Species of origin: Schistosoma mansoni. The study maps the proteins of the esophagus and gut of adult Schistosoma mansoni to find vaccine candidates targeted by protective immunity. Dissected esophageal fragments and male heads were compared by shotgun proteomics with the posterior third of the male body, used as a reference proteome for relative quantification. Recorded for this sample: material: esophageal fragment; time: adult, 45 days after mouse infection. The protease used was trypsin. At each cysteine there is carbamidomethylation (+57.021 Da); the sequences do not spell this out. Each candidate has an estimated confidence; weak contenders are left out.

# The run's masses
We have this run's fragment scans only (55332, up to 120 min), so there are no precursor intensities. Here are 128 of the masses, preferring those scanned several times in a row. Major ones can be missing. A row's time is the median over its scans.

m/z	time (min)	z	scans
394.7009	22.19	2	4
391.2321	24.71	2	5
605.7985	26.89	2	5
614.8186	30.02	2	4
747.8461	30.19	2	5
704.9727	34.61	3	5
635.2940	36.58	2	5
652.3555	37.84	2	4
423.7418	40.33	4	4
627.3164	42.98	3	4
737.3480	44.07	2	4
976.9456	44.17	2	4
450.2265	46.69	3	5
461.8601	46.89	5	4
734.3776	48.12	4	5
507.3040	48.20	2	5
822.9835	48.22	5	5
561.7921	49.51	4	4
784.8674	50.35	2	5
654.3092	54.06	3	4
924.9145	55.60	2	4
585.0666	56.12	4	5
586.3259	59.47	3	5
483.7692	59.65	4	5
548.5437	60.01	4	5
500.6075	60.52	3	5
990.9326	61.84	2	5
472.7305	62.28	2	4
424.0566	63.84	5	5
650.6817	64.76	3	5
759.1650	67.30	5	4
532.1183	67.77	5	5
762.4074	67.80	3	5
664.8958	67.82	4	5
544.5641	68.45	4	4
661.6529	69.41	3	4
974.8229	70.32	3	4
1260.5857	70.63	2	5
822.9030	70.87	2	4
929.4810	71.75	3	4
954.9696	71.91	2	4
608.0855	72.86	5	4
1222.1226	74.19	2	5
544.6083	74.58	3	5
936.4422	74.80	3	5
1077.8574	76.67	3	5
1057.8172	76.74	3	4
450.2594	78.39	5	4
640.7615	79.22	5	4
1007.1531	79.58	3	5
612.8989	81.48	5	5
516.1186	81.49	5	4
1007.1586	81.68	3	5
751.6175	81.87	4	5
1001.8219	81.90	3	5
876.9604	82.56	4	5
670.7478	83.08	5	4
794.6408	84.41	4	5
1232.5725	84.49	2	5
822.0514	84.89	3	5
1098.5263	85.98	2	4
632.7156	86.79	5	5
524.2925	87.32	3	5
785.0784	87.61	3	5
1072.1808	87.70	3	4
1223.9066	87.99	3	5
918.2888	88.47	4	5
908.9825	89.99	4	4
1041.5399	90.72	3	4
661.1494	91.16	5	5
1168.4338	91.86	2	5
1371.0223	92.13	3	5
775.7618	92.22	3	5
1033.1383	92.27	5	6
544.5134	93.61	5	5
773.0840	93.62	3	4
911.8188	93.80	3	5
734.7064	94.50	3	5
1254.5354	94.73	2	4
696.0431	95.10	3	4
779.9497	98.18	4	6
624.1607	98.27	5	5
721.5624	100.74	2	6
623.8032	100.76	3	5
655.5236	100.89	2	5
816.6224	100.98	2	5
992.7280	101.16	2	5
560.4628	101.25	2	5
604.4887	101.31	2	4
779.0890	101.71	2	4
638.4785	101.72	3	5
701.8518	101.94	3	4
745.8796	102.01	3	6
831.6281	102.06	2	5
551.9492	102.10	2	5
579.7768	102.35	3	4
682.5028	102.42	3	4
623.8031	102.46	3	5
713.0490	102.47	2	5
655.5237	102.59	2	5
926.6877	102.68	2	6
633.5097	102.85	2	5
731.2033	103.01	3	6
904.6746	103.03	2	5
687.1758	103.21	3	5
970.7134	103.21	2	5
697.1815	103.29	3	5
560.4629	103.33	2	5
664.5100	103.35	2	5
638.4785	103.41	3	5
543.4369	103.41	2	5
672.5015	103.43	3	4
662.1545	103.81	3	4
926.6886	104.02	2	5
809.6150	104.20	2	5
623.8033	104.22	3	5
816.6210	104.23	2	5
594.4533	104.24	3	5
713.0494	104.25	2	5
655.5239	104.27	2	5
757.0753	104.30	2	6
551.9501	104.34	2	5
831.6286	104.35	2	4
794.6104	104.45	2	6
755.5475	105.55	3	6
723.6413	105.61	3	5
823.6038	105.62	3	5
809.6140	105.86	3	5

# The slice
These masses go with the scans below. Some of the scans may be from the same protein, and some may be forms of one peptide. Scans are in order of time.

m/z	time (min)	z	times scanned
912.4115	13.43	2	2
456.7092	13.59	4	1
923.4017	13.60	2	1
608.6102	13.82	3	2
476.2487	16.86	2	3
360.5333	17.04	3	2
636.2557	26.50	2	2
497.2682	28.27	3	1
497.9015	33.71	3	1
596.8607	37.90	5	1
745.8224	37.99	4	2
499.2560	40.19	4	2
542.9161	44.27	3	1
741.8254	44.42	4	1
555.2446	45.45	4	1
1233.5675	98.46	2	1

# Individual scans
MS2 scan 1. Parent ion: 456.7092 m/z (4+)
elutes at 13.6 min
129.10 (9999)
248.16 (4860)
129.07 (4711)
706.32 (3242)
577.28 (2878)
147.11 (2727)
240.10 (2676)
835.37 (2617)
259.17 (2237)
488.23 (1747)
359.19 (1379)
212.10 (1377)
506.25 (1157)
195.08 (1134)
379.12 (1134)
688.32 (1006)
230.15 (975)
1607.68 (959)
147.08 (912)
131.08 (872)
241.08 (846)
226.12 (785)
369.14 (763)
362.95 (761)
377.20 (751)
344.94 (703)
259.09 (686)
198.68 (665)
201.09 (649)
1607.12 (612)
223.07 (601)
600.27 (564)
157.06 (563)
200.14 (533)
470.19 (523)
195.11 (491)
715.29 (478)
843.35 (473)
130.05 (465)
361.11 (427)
Likeliest peptide: EQSSAKDDKEEAEETK (fairly high)
From: Calreticulin (Q06814)
Fragment assignments: y1-H2O+ = 129.10, y2+ = 248.16, y6+ = 706.32, y5+ = 577.28, y1+ = 147.11, b2-H2O+ = 240.10, y7+ = 835.37, y4-H2O+ = 488.23, y3-H2O+ = 359.19, y4+ = 506.25, y6-H2O+ = 688.32, y2-H2O+ = 230.15, b2-NH3+ = 241.08, y3+ = 377.20, internal EE = 259.09, internal EA = 201.09, internal AK = 200.14, b8-H2O+ = 843.35

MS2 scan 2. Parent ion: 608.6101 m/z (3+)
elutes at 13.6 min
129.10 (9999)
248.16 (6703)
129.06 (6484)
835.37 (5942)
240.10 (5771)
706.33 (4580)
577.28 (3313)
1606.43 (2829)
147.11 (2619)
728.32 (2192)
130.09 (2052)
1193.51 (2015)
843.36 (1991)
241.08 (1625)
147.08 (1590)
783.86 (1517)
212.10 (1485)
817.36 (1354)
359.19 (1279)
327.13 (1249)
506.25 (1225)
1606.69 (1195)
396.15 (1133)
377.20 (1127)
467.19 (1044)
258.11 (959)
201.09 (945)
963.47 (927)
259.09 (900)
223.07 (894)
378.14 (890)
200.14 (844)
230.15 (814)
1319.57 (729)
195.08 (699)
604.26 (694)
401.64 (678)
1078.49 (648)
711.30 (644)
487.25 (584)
Same neutral mass as scan 1, at another charge and at about the same time. Shared peaks include scan 1's y1+, y2+, y3+, y4+, y5+, y6+ and y7+.
Likeliest peptide: EQSSAKDDKEEAEETK (high)
From: Calreticulin (Q06814)
Fragment assignments: y1-H2O+ = 129.10, y2+ = 248.16, y7+ = 835.37, b2-H2O+ = 240.10, y6+ = 706.33, y5+ = 577.28, y1+ = 147.11, b7-H2O+ = 728.32, y1-NH3+ = 130.09, y10+ = 1193.51, b8-H2O+ = 843.36, b2-NH3+ = 241.08, y14++ = 783.86, y7-H2O+ = 817.36, y3-H2O+ = 359.19, b3-H2O+ = 327.13, y4+ = 506.25, y3+ = 377.20, b2+ = 258.11, internal EA = 201.09, y8+ = 963.47, internal EE = 259.09, internal AK = 200.14, y2-H2O+ = 230.15, y9+ = 1078.49, internal KDDK = 487.25

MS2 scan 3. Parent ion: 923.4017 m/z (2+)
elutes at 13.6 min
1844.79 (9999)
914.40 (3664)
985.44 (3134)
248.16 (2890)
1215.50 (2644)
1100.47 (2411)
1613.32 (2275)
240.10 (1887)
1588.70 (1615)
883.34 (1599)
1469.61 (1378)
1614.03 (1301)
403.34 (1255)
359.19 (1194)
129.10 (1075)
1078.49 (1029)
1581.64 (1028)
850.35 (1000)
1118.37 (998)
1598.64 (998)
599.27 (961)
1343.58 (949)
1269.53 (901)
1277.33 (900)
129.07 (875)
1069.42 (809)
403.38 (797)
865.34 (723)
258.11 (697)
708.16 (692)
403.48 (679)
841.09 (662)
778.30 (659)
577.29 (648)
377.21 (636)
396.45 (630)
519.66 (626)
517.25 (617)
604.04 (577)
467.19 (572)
Relative to scan 2, the neutral mass is about 21.98 Da heavier. Shared peaks include scan 2's b2+, y2+, y3+ and y5+. Shifted by that mass: that scan's y8+ to 985.44, y9+ to 1100.47, y10+ to 1215.50.
Likeliest peptide: EQSSAKDDKEEAEETK and a sodium ion in place of a proton (+21.982 Da), position not fixed by the fragments (fairly high)
From: Calreticulin (Q06814)
Fragment assignments: prec-H2O++ = 914.40, y8+ = 985.44, y2+ = 248.16, y10+ = 1215.50, y9+ = 1100.47, b2-H2O+ = 240.10, y14+ = 1588.70, b13+ = 1469.61, y3-H2O+ = 359.19, y1-H2O+ = 129.10, b14-NH3+ = 1581.64, b15++ = 850.35, b14+ = 1598.64, y11+ = 1343.58, b11+ = 1269.53, b2+ = 258.11, y5+ = 577.29, y3+ = 377.21

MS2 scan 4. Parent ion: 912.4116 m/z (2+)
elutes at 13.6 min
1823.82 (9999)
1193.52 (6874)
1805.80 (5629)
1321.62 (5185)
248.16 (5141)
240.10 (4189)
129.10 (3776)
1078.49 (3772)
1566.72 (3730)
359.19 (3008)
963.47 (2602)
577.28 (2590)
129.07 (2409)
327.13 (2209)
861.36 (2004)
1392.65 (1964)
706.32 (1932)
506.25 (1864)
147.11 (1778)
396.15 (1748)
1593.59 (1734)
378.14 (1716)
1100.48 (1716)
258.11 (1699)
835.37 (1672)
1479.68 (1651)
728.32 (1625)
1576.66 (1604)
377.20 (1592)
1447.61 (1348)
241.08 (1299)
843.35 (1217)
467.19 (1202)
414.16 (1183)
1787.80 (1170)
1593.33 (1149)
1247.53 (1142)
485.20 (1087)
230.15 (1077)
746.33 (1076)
The same neutral mass as scan 2, in a different charge state and at about the same time. The peaks in common include scan 2's y3+, y4+, y5+, y6+, y7+, y8+, y9+ and y10+.
Likeliest peptide: EQSSAKDDKEEAEETK (high)
From: Calreticulin (Q06814)
Fragment assignments: prec+ = 1823.82, y10+ = 1193.52, y11+ = 1321.62, y2+ = 248.16, b2-H2O+ = 240.10, y1-H2O+ = 129.10, y9+ = 1078.49, y14+ = 1566.72, y3-H2O+ = 359.19, y8+ = 963.47, y5+ = 577.28, b3-H2O+ = 327.13, b8+ = 861.36, y12+ = 1392.65, y6+ = 706.32, y4+ = 506.25, y1+ = 147.11, b10-H2O+ = 1100.48, b2+ = 258.11, y7+ = 835.37, y13+ = 1479.68, b7-H2O+ = 728.32, b14+ = 1576.66, y3+ = 377.20, b13+ = 1447.61, b2-NH3+ = 241.08, b8-H2O+ = 843.35, b4-H2O+ = 414.16, b11+ = 1247.53, b5-H2O+ = 485.20, y2-H2O+ = 230.15, b7+ = 746.33

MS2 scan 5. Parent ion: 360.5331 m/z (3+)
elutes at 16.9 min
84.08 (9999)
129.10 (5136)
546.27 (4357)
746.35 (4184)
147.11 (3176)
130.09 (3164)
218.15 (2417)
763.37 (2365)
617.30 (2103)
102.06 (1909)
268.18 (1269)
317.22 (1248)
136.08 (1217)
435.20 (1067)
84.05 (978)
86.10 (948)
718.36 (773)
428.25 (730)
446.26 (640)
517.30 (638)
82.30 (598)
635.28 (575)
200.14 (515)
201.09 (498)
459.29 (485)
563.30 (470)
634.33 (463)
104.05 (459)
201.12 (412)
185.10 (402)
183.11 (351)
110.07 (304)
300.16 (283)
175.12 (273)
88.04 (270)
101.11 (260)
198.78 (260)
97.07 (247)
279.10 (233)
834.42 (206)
Likeliest peptide: KRYDAEVAK (high)
From: Calreticulin (Q06814)
Fragment assignments: immonium K-NH3 = 84.08, y1-H2O+ = 129.10, b4-NH3+ = 546.27, b6-NH3+ = 746.35, y1+ = 147.11, y1-NH3+ = 130.09, y2+ = 218.15, b6+ = 763.37, b5-NH3+ = 617.30, immonium E = 102.06, b2-NH3+ = 268.18, y3+ = 317.22, immonium Y = 136.08, internal RYD = 435.20, immonium E-H2O = 84.05, y4-H2O+ = 428.25, y4+ = 446.26, y5+ = 517.30, y2-H2O+ = 200.14, internal AE = 201.09, b4+ = 563.30, b5+ = 634.33, y2-NH3+ = 201.12, internal AEV = 300.16, immonium D = 88.04, a1+ = 101.11, internal YD = 279.10

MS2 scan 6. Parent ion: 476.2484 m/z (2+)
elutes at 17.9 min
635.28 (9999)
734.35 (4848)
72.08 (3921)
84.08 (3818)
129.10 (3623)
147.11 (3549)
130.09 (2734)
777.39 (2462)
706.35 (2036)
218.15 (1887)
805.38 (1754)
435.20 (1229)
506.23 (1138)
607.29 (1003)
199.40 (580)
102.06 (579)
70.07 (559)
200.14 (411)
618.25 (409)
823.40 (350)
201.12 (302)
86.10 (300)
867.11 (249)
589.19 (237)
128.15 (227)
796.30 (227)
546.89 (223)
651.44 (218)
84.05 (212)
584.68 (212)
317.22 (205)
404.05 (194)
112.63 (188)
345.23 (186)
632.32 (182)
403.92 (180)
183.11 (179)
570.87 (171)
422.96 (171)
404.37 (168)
Compared with scan 5, this peptide measures about 128.10 Da lighter. Recurring here: that scan's y1+, y2+ and y3+. Shifted by that mass: scan 5's b4+ to 435.20 (b3+ here), b5+ to 506.23 (b4+ here), b6+ to 635.28 (b5+ here).
Likeliest peptide: RYDAEVAK (high)
From: Calreticulin (Q06814)
Fragment assignments: b5+ = 635.28, b6+ = 734.35, immonium V = 72.08, immonium K-NH3 = 84.08, y1-H2O+ = 129.10, y1+ = 147.11, y1-NH3+ = 130.09, a7+ = 777.39, a6+ = 706.35, y2+ = 218.15, b7+ = 805.38, b3+ = 435.20, b4+ = 506.23, a5+ = 607.29, immonium E = 102.06, y2-H2O+ = 200.14, b5-NH3+ = 618.25, y2-NH3+ = 201.12, immonium E-H2O = 84.05, y3+ = 317.22, y6+ = 632.32

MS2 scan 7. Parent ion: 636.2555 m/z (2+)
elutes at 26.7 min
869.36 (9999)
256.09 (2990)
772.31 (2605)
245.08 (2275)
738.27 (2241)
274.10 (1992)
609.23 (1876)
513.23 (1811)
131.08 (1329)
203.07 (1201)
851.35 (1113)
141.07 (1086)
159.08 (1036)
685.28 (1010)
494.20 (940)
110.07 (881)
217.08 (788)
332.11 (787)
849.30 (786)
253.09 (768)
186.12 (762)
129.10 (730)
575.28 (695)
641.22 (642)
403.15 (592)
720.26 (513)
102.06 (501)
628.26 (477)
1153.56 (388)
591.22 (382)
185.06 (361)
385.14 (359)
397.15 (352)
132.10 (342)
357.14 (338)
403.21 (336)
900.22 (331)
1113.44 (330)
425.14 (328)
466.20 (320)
Likeliest peptide: ASDEPSGDHDEL (high)
From: Calreticulin (Q06814)
Fragment assignments: y8+ = 869.36, b3-H2O+ = 256.09, y7+ = 772.31, internal DE = 245.08, b3+ = 274.10, internal PSGDHD = 609.23, y4+ = 513.23, a2+ = 131.08, internal SD = 203.07, y8-H2O+ = 851.35, b2-H2O+ = 141.07, b2+ = 159.08, y6+ = 685.28, internal PSGDH = 494.20, immonium H = 110.07, internal DE-CO = 217.08, internal SDE = 332.11, internal DH = 253.09, b4+ = 403.15, immonium E = 102.06, y5+ = 628.26, internal SD-H2O = 185.06, b4-H2O+ = 385.14, internal SGDH = 397.15, y1+ = 132.10, internal PSGD = 357.14, y10+ = 1113.44, internal GDHD = 425.14

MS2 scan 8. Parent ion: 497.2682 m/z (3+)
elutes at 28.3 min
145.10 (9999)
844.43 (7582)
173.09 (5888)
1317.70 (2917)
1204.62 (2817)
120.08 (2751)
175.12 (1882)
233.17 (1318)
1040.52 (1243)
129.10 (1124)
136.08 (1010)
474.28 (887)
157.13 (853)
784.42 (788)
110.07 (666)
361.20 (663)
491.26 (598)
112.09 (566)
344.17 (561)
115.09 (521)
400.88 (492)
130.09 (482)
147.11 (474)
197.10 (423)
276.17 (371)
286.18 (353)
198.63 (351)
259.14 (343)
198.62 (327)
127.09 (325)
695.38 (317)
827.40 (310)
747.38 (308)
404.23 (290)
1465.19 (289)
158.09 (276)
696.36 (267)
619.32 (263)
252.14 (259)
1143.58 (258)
Likeliest peptide: TALFGRPQQSQTR (high)
From: RPN13_C domain-containing protein (A0A5K4FC42)
Fragment assignments: a2+ = 145.10, y7+ = 844.43, b2+ = 173.09, y11+ = 1317.70, y10+ = 1204.62, immonium F = 120.08, y1+ = 175.12, y9-NH3+ = 1040.52, internal LFGR = 474.28, internal FGR = 361.20, y4+ = 491.26, immonium R-NH3 = 112.09, y2+ = 276.17, b3+ = 286.18, y2-NH3+ = 259.14, y7-NH3+ = 827.40, y6+ = 747.38, y3+ = 404.23, y1-NH3+ = 158.09, y5+ = 619.32

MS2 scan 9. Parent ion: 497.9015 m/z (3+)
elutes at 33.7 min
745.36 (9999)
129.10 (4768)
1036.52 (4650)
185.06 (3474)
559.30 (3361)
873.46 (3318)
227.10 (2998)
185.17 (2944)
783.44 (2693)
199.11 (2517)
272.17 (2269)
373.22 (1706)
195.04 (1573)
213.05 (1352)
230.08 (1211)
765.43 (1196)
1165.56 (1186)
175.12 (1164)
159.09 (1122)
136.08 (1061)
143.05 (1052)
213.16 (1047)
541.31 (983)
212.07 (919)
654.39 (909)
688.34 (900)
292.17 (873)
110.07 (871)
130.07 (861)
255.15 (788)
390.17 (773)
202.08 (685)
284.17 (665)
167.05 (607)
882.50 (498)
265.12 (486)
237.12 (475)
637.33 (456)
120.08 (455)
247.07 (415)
Likeliest peptide: DNPEYKGEWTPR (high)
From: Calreticulin (Q06814)
Fragment assignments: y6+ = 745.36, y8+ = 1036.52, y4+ = 559.30, y7+ = 873.46, internal PE = 227.10, internal TP = 199.11, y2+ = 272.17, y3+ = 373.22, b2-NH3+ = 213.05, b2+ = 230.08, y9+ = 1165.56, y1+ = 175.12, immonium W = 159.09, immonium Y = 136.08, b2-H2O+ = 212.07, y5+ = 688.34, internal YK = 292.17, y2-NH3+ = 255.15, internal PEY = 390.17, a2+ = 202.08

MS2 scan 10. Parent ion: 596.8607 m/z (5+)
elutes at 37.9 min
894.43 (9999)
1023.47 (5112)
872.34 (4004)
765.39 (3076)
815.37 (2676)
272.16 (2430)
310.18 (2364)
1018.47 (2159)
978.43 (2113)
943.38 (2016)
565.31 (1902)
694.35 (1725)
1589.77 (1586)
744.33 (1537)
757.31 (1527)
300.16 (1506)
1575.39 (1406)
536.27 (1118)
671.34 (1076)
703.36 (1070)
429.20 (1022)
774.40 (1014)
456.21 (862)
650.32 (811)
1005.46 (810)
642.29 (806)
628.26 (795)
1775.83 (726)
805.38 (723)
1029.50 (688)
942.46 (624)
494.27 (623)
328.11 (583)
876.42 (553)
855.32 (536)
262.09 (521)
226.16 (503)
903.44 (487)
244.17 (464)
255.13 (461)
Likeliest peptide: KPDDWDDAM[+15.9949]DGEWERPQKDNPEYK (fairly high)
From: Calreticulin (Q06814)
Fragment assignments: b7+ = 872.34, y2+ = 310.18, b8+ = 943.38, y12+ = 1589.77, b6+ = 757.31, y4+ = 536.27, b4+ = 456.21, y5+ = 650.32, b5+ = 642.29, y14+ = 1775.83, internal PDD = 328.11, b2+ = 226.16

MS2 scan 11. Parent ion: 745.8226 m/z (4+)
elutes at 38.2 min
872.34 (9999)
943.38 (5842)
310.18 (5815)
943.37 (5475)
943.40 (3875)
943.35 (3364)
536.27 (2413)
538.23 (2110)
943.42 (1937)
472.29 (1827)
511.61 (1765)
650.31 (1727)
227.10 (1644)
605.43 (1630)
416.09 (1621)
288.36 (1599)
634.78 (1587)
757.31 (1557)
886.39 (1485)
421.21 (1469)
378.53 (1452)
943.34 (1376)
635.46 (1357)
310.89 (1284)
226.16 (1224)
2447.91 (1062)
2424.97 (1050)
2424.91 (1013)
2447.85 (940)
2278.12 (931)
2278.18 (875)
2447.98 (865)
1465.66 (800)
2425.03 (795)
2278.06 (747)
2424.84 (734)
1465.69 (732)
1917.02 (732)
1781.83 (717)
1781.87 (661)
Same neutral mass as scan 10, at another charge and at about the same time. Shared peaks include scan 10's b2+, b6+, b7+, b8+, y2+, y4+ and y5+.
Likeliest peptide: KPDDWDDAM[+15.9949]DGEWERPQKDNPEYK (fairly high)
From: Calreticulin (Q06814)
Fragment assignments: b7+ = 872.34, b8+ = 943.38, y2+ = 310.18, y4+ = 536.27, y5+ = 650.31, b6+ = 757.31, y3-H2O+ = 421.21, b2+ = 226.16

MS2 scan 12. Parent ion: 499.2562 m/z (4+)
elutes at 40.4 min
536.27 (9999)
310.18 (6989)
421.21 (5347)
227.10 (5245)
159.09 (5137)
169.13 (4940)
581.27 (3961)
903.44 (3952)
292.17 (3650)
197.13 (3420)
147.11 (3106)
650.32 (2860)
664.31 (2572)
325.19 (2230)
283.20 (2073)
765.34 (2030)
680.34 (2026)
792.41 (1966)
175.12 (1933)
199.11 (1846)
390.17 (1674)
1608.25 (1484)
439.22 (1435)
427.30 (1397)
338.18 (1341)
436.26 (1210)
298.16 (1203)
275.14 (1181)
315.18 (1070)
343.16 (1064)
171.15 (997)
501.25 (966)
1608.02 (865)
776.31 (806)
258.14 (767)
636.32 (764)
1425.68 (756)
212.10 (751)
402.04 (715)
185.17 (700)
Likeliest peptide: YKGEWKPVQIDNPEYK (high)
From: Calreticulin (Q06814)
Fragment assignments: y4+ = 536.27, y2+ = 310.18, y3-H2O+ = 421.21, internal PE = 227.10, immonium W = 159.09, internal PV-CO = 169.13, b2+ = 292.17, internal PV = 197.13, y1+ = 147.11, y5+ = 650.32, b5+ = 664.31, internal PVQ = 325.19, y6+ = 765.34, b6+ = 792.41, internal PE-CO = 199.11, internal PEY = 390.17, y3+ = 439.22, b2-NH3+ = 275.14, internal WK = 315.18, internal IDN = 343.16, internal KGEW = 501.25, a5+ = 636.32, internal NP = 212.10

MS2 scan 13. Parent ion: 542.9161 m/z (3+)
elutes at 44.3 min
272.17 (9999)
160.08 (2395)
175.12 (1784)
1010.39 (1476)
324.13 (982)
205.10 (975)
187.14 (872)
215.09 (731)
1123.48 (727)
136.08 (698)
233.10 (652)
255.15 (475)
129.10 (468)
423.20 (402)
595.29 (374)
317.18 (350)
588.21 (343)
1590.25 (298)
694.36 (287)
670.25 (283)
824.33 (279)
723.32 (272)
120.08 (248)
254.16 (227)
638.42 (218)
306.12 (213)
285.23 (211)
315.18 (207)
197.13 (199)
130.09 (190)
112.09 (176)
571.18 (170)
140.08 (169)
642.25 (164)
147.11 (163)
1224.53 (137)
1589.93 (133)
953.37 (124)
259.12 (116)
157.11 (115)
Likeliest peptide: MTIGDDNWVHADPR (fairly high)
From: RPN13_C domain-containing protein (A0A5K4FC42)
Fragment assignments: y2+ = 272.17, y1+ = 175.12, internal HAD = 324.13, a2+ = 205.10, b2-H2O+ = 215.09, b2+ = 233.10, y2-NH3+ = 255.15, internal VHAD = 423.20, y5+ = 595.29, y6+ = 694.36, y2-H2O+ = 254.16, immonium R-NH3 = 112.09, y1-H2O+ = 157.11

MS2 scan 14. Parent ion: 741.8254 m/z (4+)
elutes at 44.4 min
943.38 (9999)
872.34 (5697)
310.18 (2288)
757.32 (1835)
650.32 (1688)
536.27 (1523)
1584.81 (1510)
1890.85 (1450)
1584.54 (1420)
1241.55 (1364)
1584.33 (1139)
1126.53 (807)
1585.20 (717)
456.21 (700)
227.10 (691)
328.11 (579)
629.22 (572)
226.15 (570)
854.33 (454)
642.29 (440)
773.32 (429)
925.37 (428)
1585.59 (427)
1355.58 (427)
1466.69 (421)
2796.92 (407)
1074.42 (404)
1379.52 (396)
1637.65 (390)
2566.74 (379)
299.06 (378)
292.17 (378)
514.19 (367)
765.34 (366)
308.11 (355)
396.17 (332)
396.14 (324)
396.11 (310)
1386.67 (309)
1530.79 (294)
Compared with scan 11, the neutral mass is about 15.99 Da lighter. Shared peaks include that scan's b2+, b6+, b7+, b8+, y2+, y4+ and y5+.
Likeliest peptide: KPDDWDDAMDGEWERPQKDNPEYK (fairly high)
From: Calreticulin (Q06814)
Fragment assignments: b8+ = 943.38, b7+ = 872.34, y2+ = 310.18, b6+ = 757.32, y5+ = 650.32, y4+ = 536.27, y15+ = 1890.85, b4+ = 456.21, internal PE = 227.10, internal PDD = 328.11, internal PDDWD = 629.22, b2+ = 226.15, b7-H2O+ = 854.33, b5+ = 642.29, b8-H2O+ = 925.37, b9+ = 1074.42, y2-H2O+ = 292.17, internal PDDW = 514.19, y6+ = 765.34, y11-NH3+ = 1386.67

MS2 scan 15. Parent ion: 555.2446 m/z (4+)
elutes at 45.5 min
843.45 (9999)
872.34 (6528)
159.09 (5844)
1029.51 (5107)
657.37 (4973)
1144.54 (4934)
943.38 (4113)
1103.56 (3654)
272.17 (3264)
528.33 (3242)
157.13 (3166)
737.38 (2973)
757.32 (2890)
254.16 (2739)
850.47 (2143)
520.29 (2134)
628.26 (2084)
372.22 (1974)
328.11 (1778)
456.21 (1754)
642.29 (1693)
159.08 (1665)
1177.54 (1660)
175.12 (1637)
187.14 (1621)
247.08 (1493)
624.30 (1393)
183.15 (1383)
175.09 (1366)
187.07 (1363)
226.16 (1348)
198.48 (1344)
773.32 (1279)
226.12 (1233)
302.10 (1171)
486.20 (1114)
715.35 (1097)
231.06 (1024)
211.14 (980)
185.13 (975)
Relative to scan 14, the neutral mass is about 746.32 Da lighter. Shared peaks include scan 14's b2+, b4+, b5+, b6+, b7+ and b8+. Shifted by that mass: scan 14's y15+ to 1144.54 (y9+ here).
Likeliest peptide: KPDDWDDAMDGEWERPQK (high)
From: Calreticulin (Q06814)
Fragment assignments: y6+ = 843.45, b7+ = 872.34, immonium W = 159.09, y8+ = 1029.51, y5+ = 657.37, y9+ = 1144.54, b8+ = 943.38, y4+ = 528.33, b6+ = 757.32, internal RP = 254.16, y3+ = 372.22, internal PDD = 328.11, b4+ = 456.21, b5+ = 642.29, internal DA-CO = 159.08, internal MD = 247.08, internal DA = 187.07, b2+ = 226.16, internal PQ = 226.12, internal DDA = 302.10, internal DD = 231.06

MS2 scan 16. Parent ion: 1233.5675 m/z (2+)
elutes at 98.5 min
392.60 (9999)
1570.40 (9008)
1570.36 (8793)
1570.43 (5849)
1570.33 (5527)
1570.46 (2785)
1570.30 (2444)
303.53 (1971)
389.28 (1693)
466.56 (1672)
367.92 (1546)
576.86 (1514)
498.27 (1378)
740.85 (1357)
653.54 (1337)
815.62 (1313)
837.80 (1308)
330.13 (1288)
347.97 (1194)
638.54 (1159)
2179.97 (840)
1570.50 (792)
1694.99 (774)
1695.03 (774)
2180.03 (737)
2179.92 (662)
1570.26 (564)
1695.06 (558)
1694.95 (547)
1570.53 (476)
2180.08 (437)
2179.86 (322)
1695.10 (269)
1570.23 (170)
Likeliest peptide: unknown

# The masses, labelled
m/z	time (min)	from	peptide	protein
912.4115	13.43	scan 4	EQSSAKDDKEEAEETK	Calreticulin (Q06814)
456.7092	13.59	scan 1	EQSSAKDDKEEAEETK	Calreticulin (Q06814)
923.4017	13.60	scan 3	EQSSAKDDKEEAEETK plus a sodium ion in place of a proton (+21.982 Da), site not determined	Calreticulin (Q06814)
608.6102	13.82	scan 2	EQSSAKDDKEEAEETK	Calreticulin (Q06814)
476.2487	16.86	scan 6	RYDAEVAK	Calreticulin (Q06814)
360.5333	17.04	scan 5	KRYDAEVAK	Calreticulin (Q06814)
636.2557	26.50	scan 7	ASDEPSGDHDEL	Calreticulin (Q06814)
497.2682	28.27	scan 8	TALFGRPQQSQTR	RPN13_C domain-containing protein (A0A5K4FC42)
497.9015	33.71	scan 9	DNPEYKGEWTPR	Calreticulin (Q06814)
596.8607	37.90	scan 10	KPDDWDDAM[+15.9949]DGEWERPQKDNPEYK	Calreticulin (Q06814)
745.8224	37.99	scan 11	KPDDWDDAM[+15.9949]DGEWERPQKDNPEYK	Calreticulin (Q06814)
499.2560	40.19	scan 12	YKGEWKPVQIDNPEYK	Calreticulin (Q06814)
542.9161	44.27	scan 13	MTIGDDNWVHADPR	RPN13_C domain-containing protein (A0A5K4FC42)
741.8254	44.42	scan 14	KPDDWDDAMDGEWERPQKDNPEYK	Calreticulin (Q06814)
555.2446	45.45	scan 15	KPDDWDDAMDGEWERPQK	Calreticulin (Q06814)
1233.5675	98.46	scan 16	unknown	-

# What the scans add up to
- Scans 1, 2, 3, 4, 5, 6, 7, 9, 10, 11, 12, 14 and 15: 8 peptides of Calreticulin (Q06814). These scans cover residues 247-276, 283-298, 347-371 and 382-393 of its 393 residues.
- Scans 8 and 13: 2 peptides of RPN13_C domain-containing protein (A0A5K4FC42). These scans cover residues 5-17 and 27-40 of its 420 residues.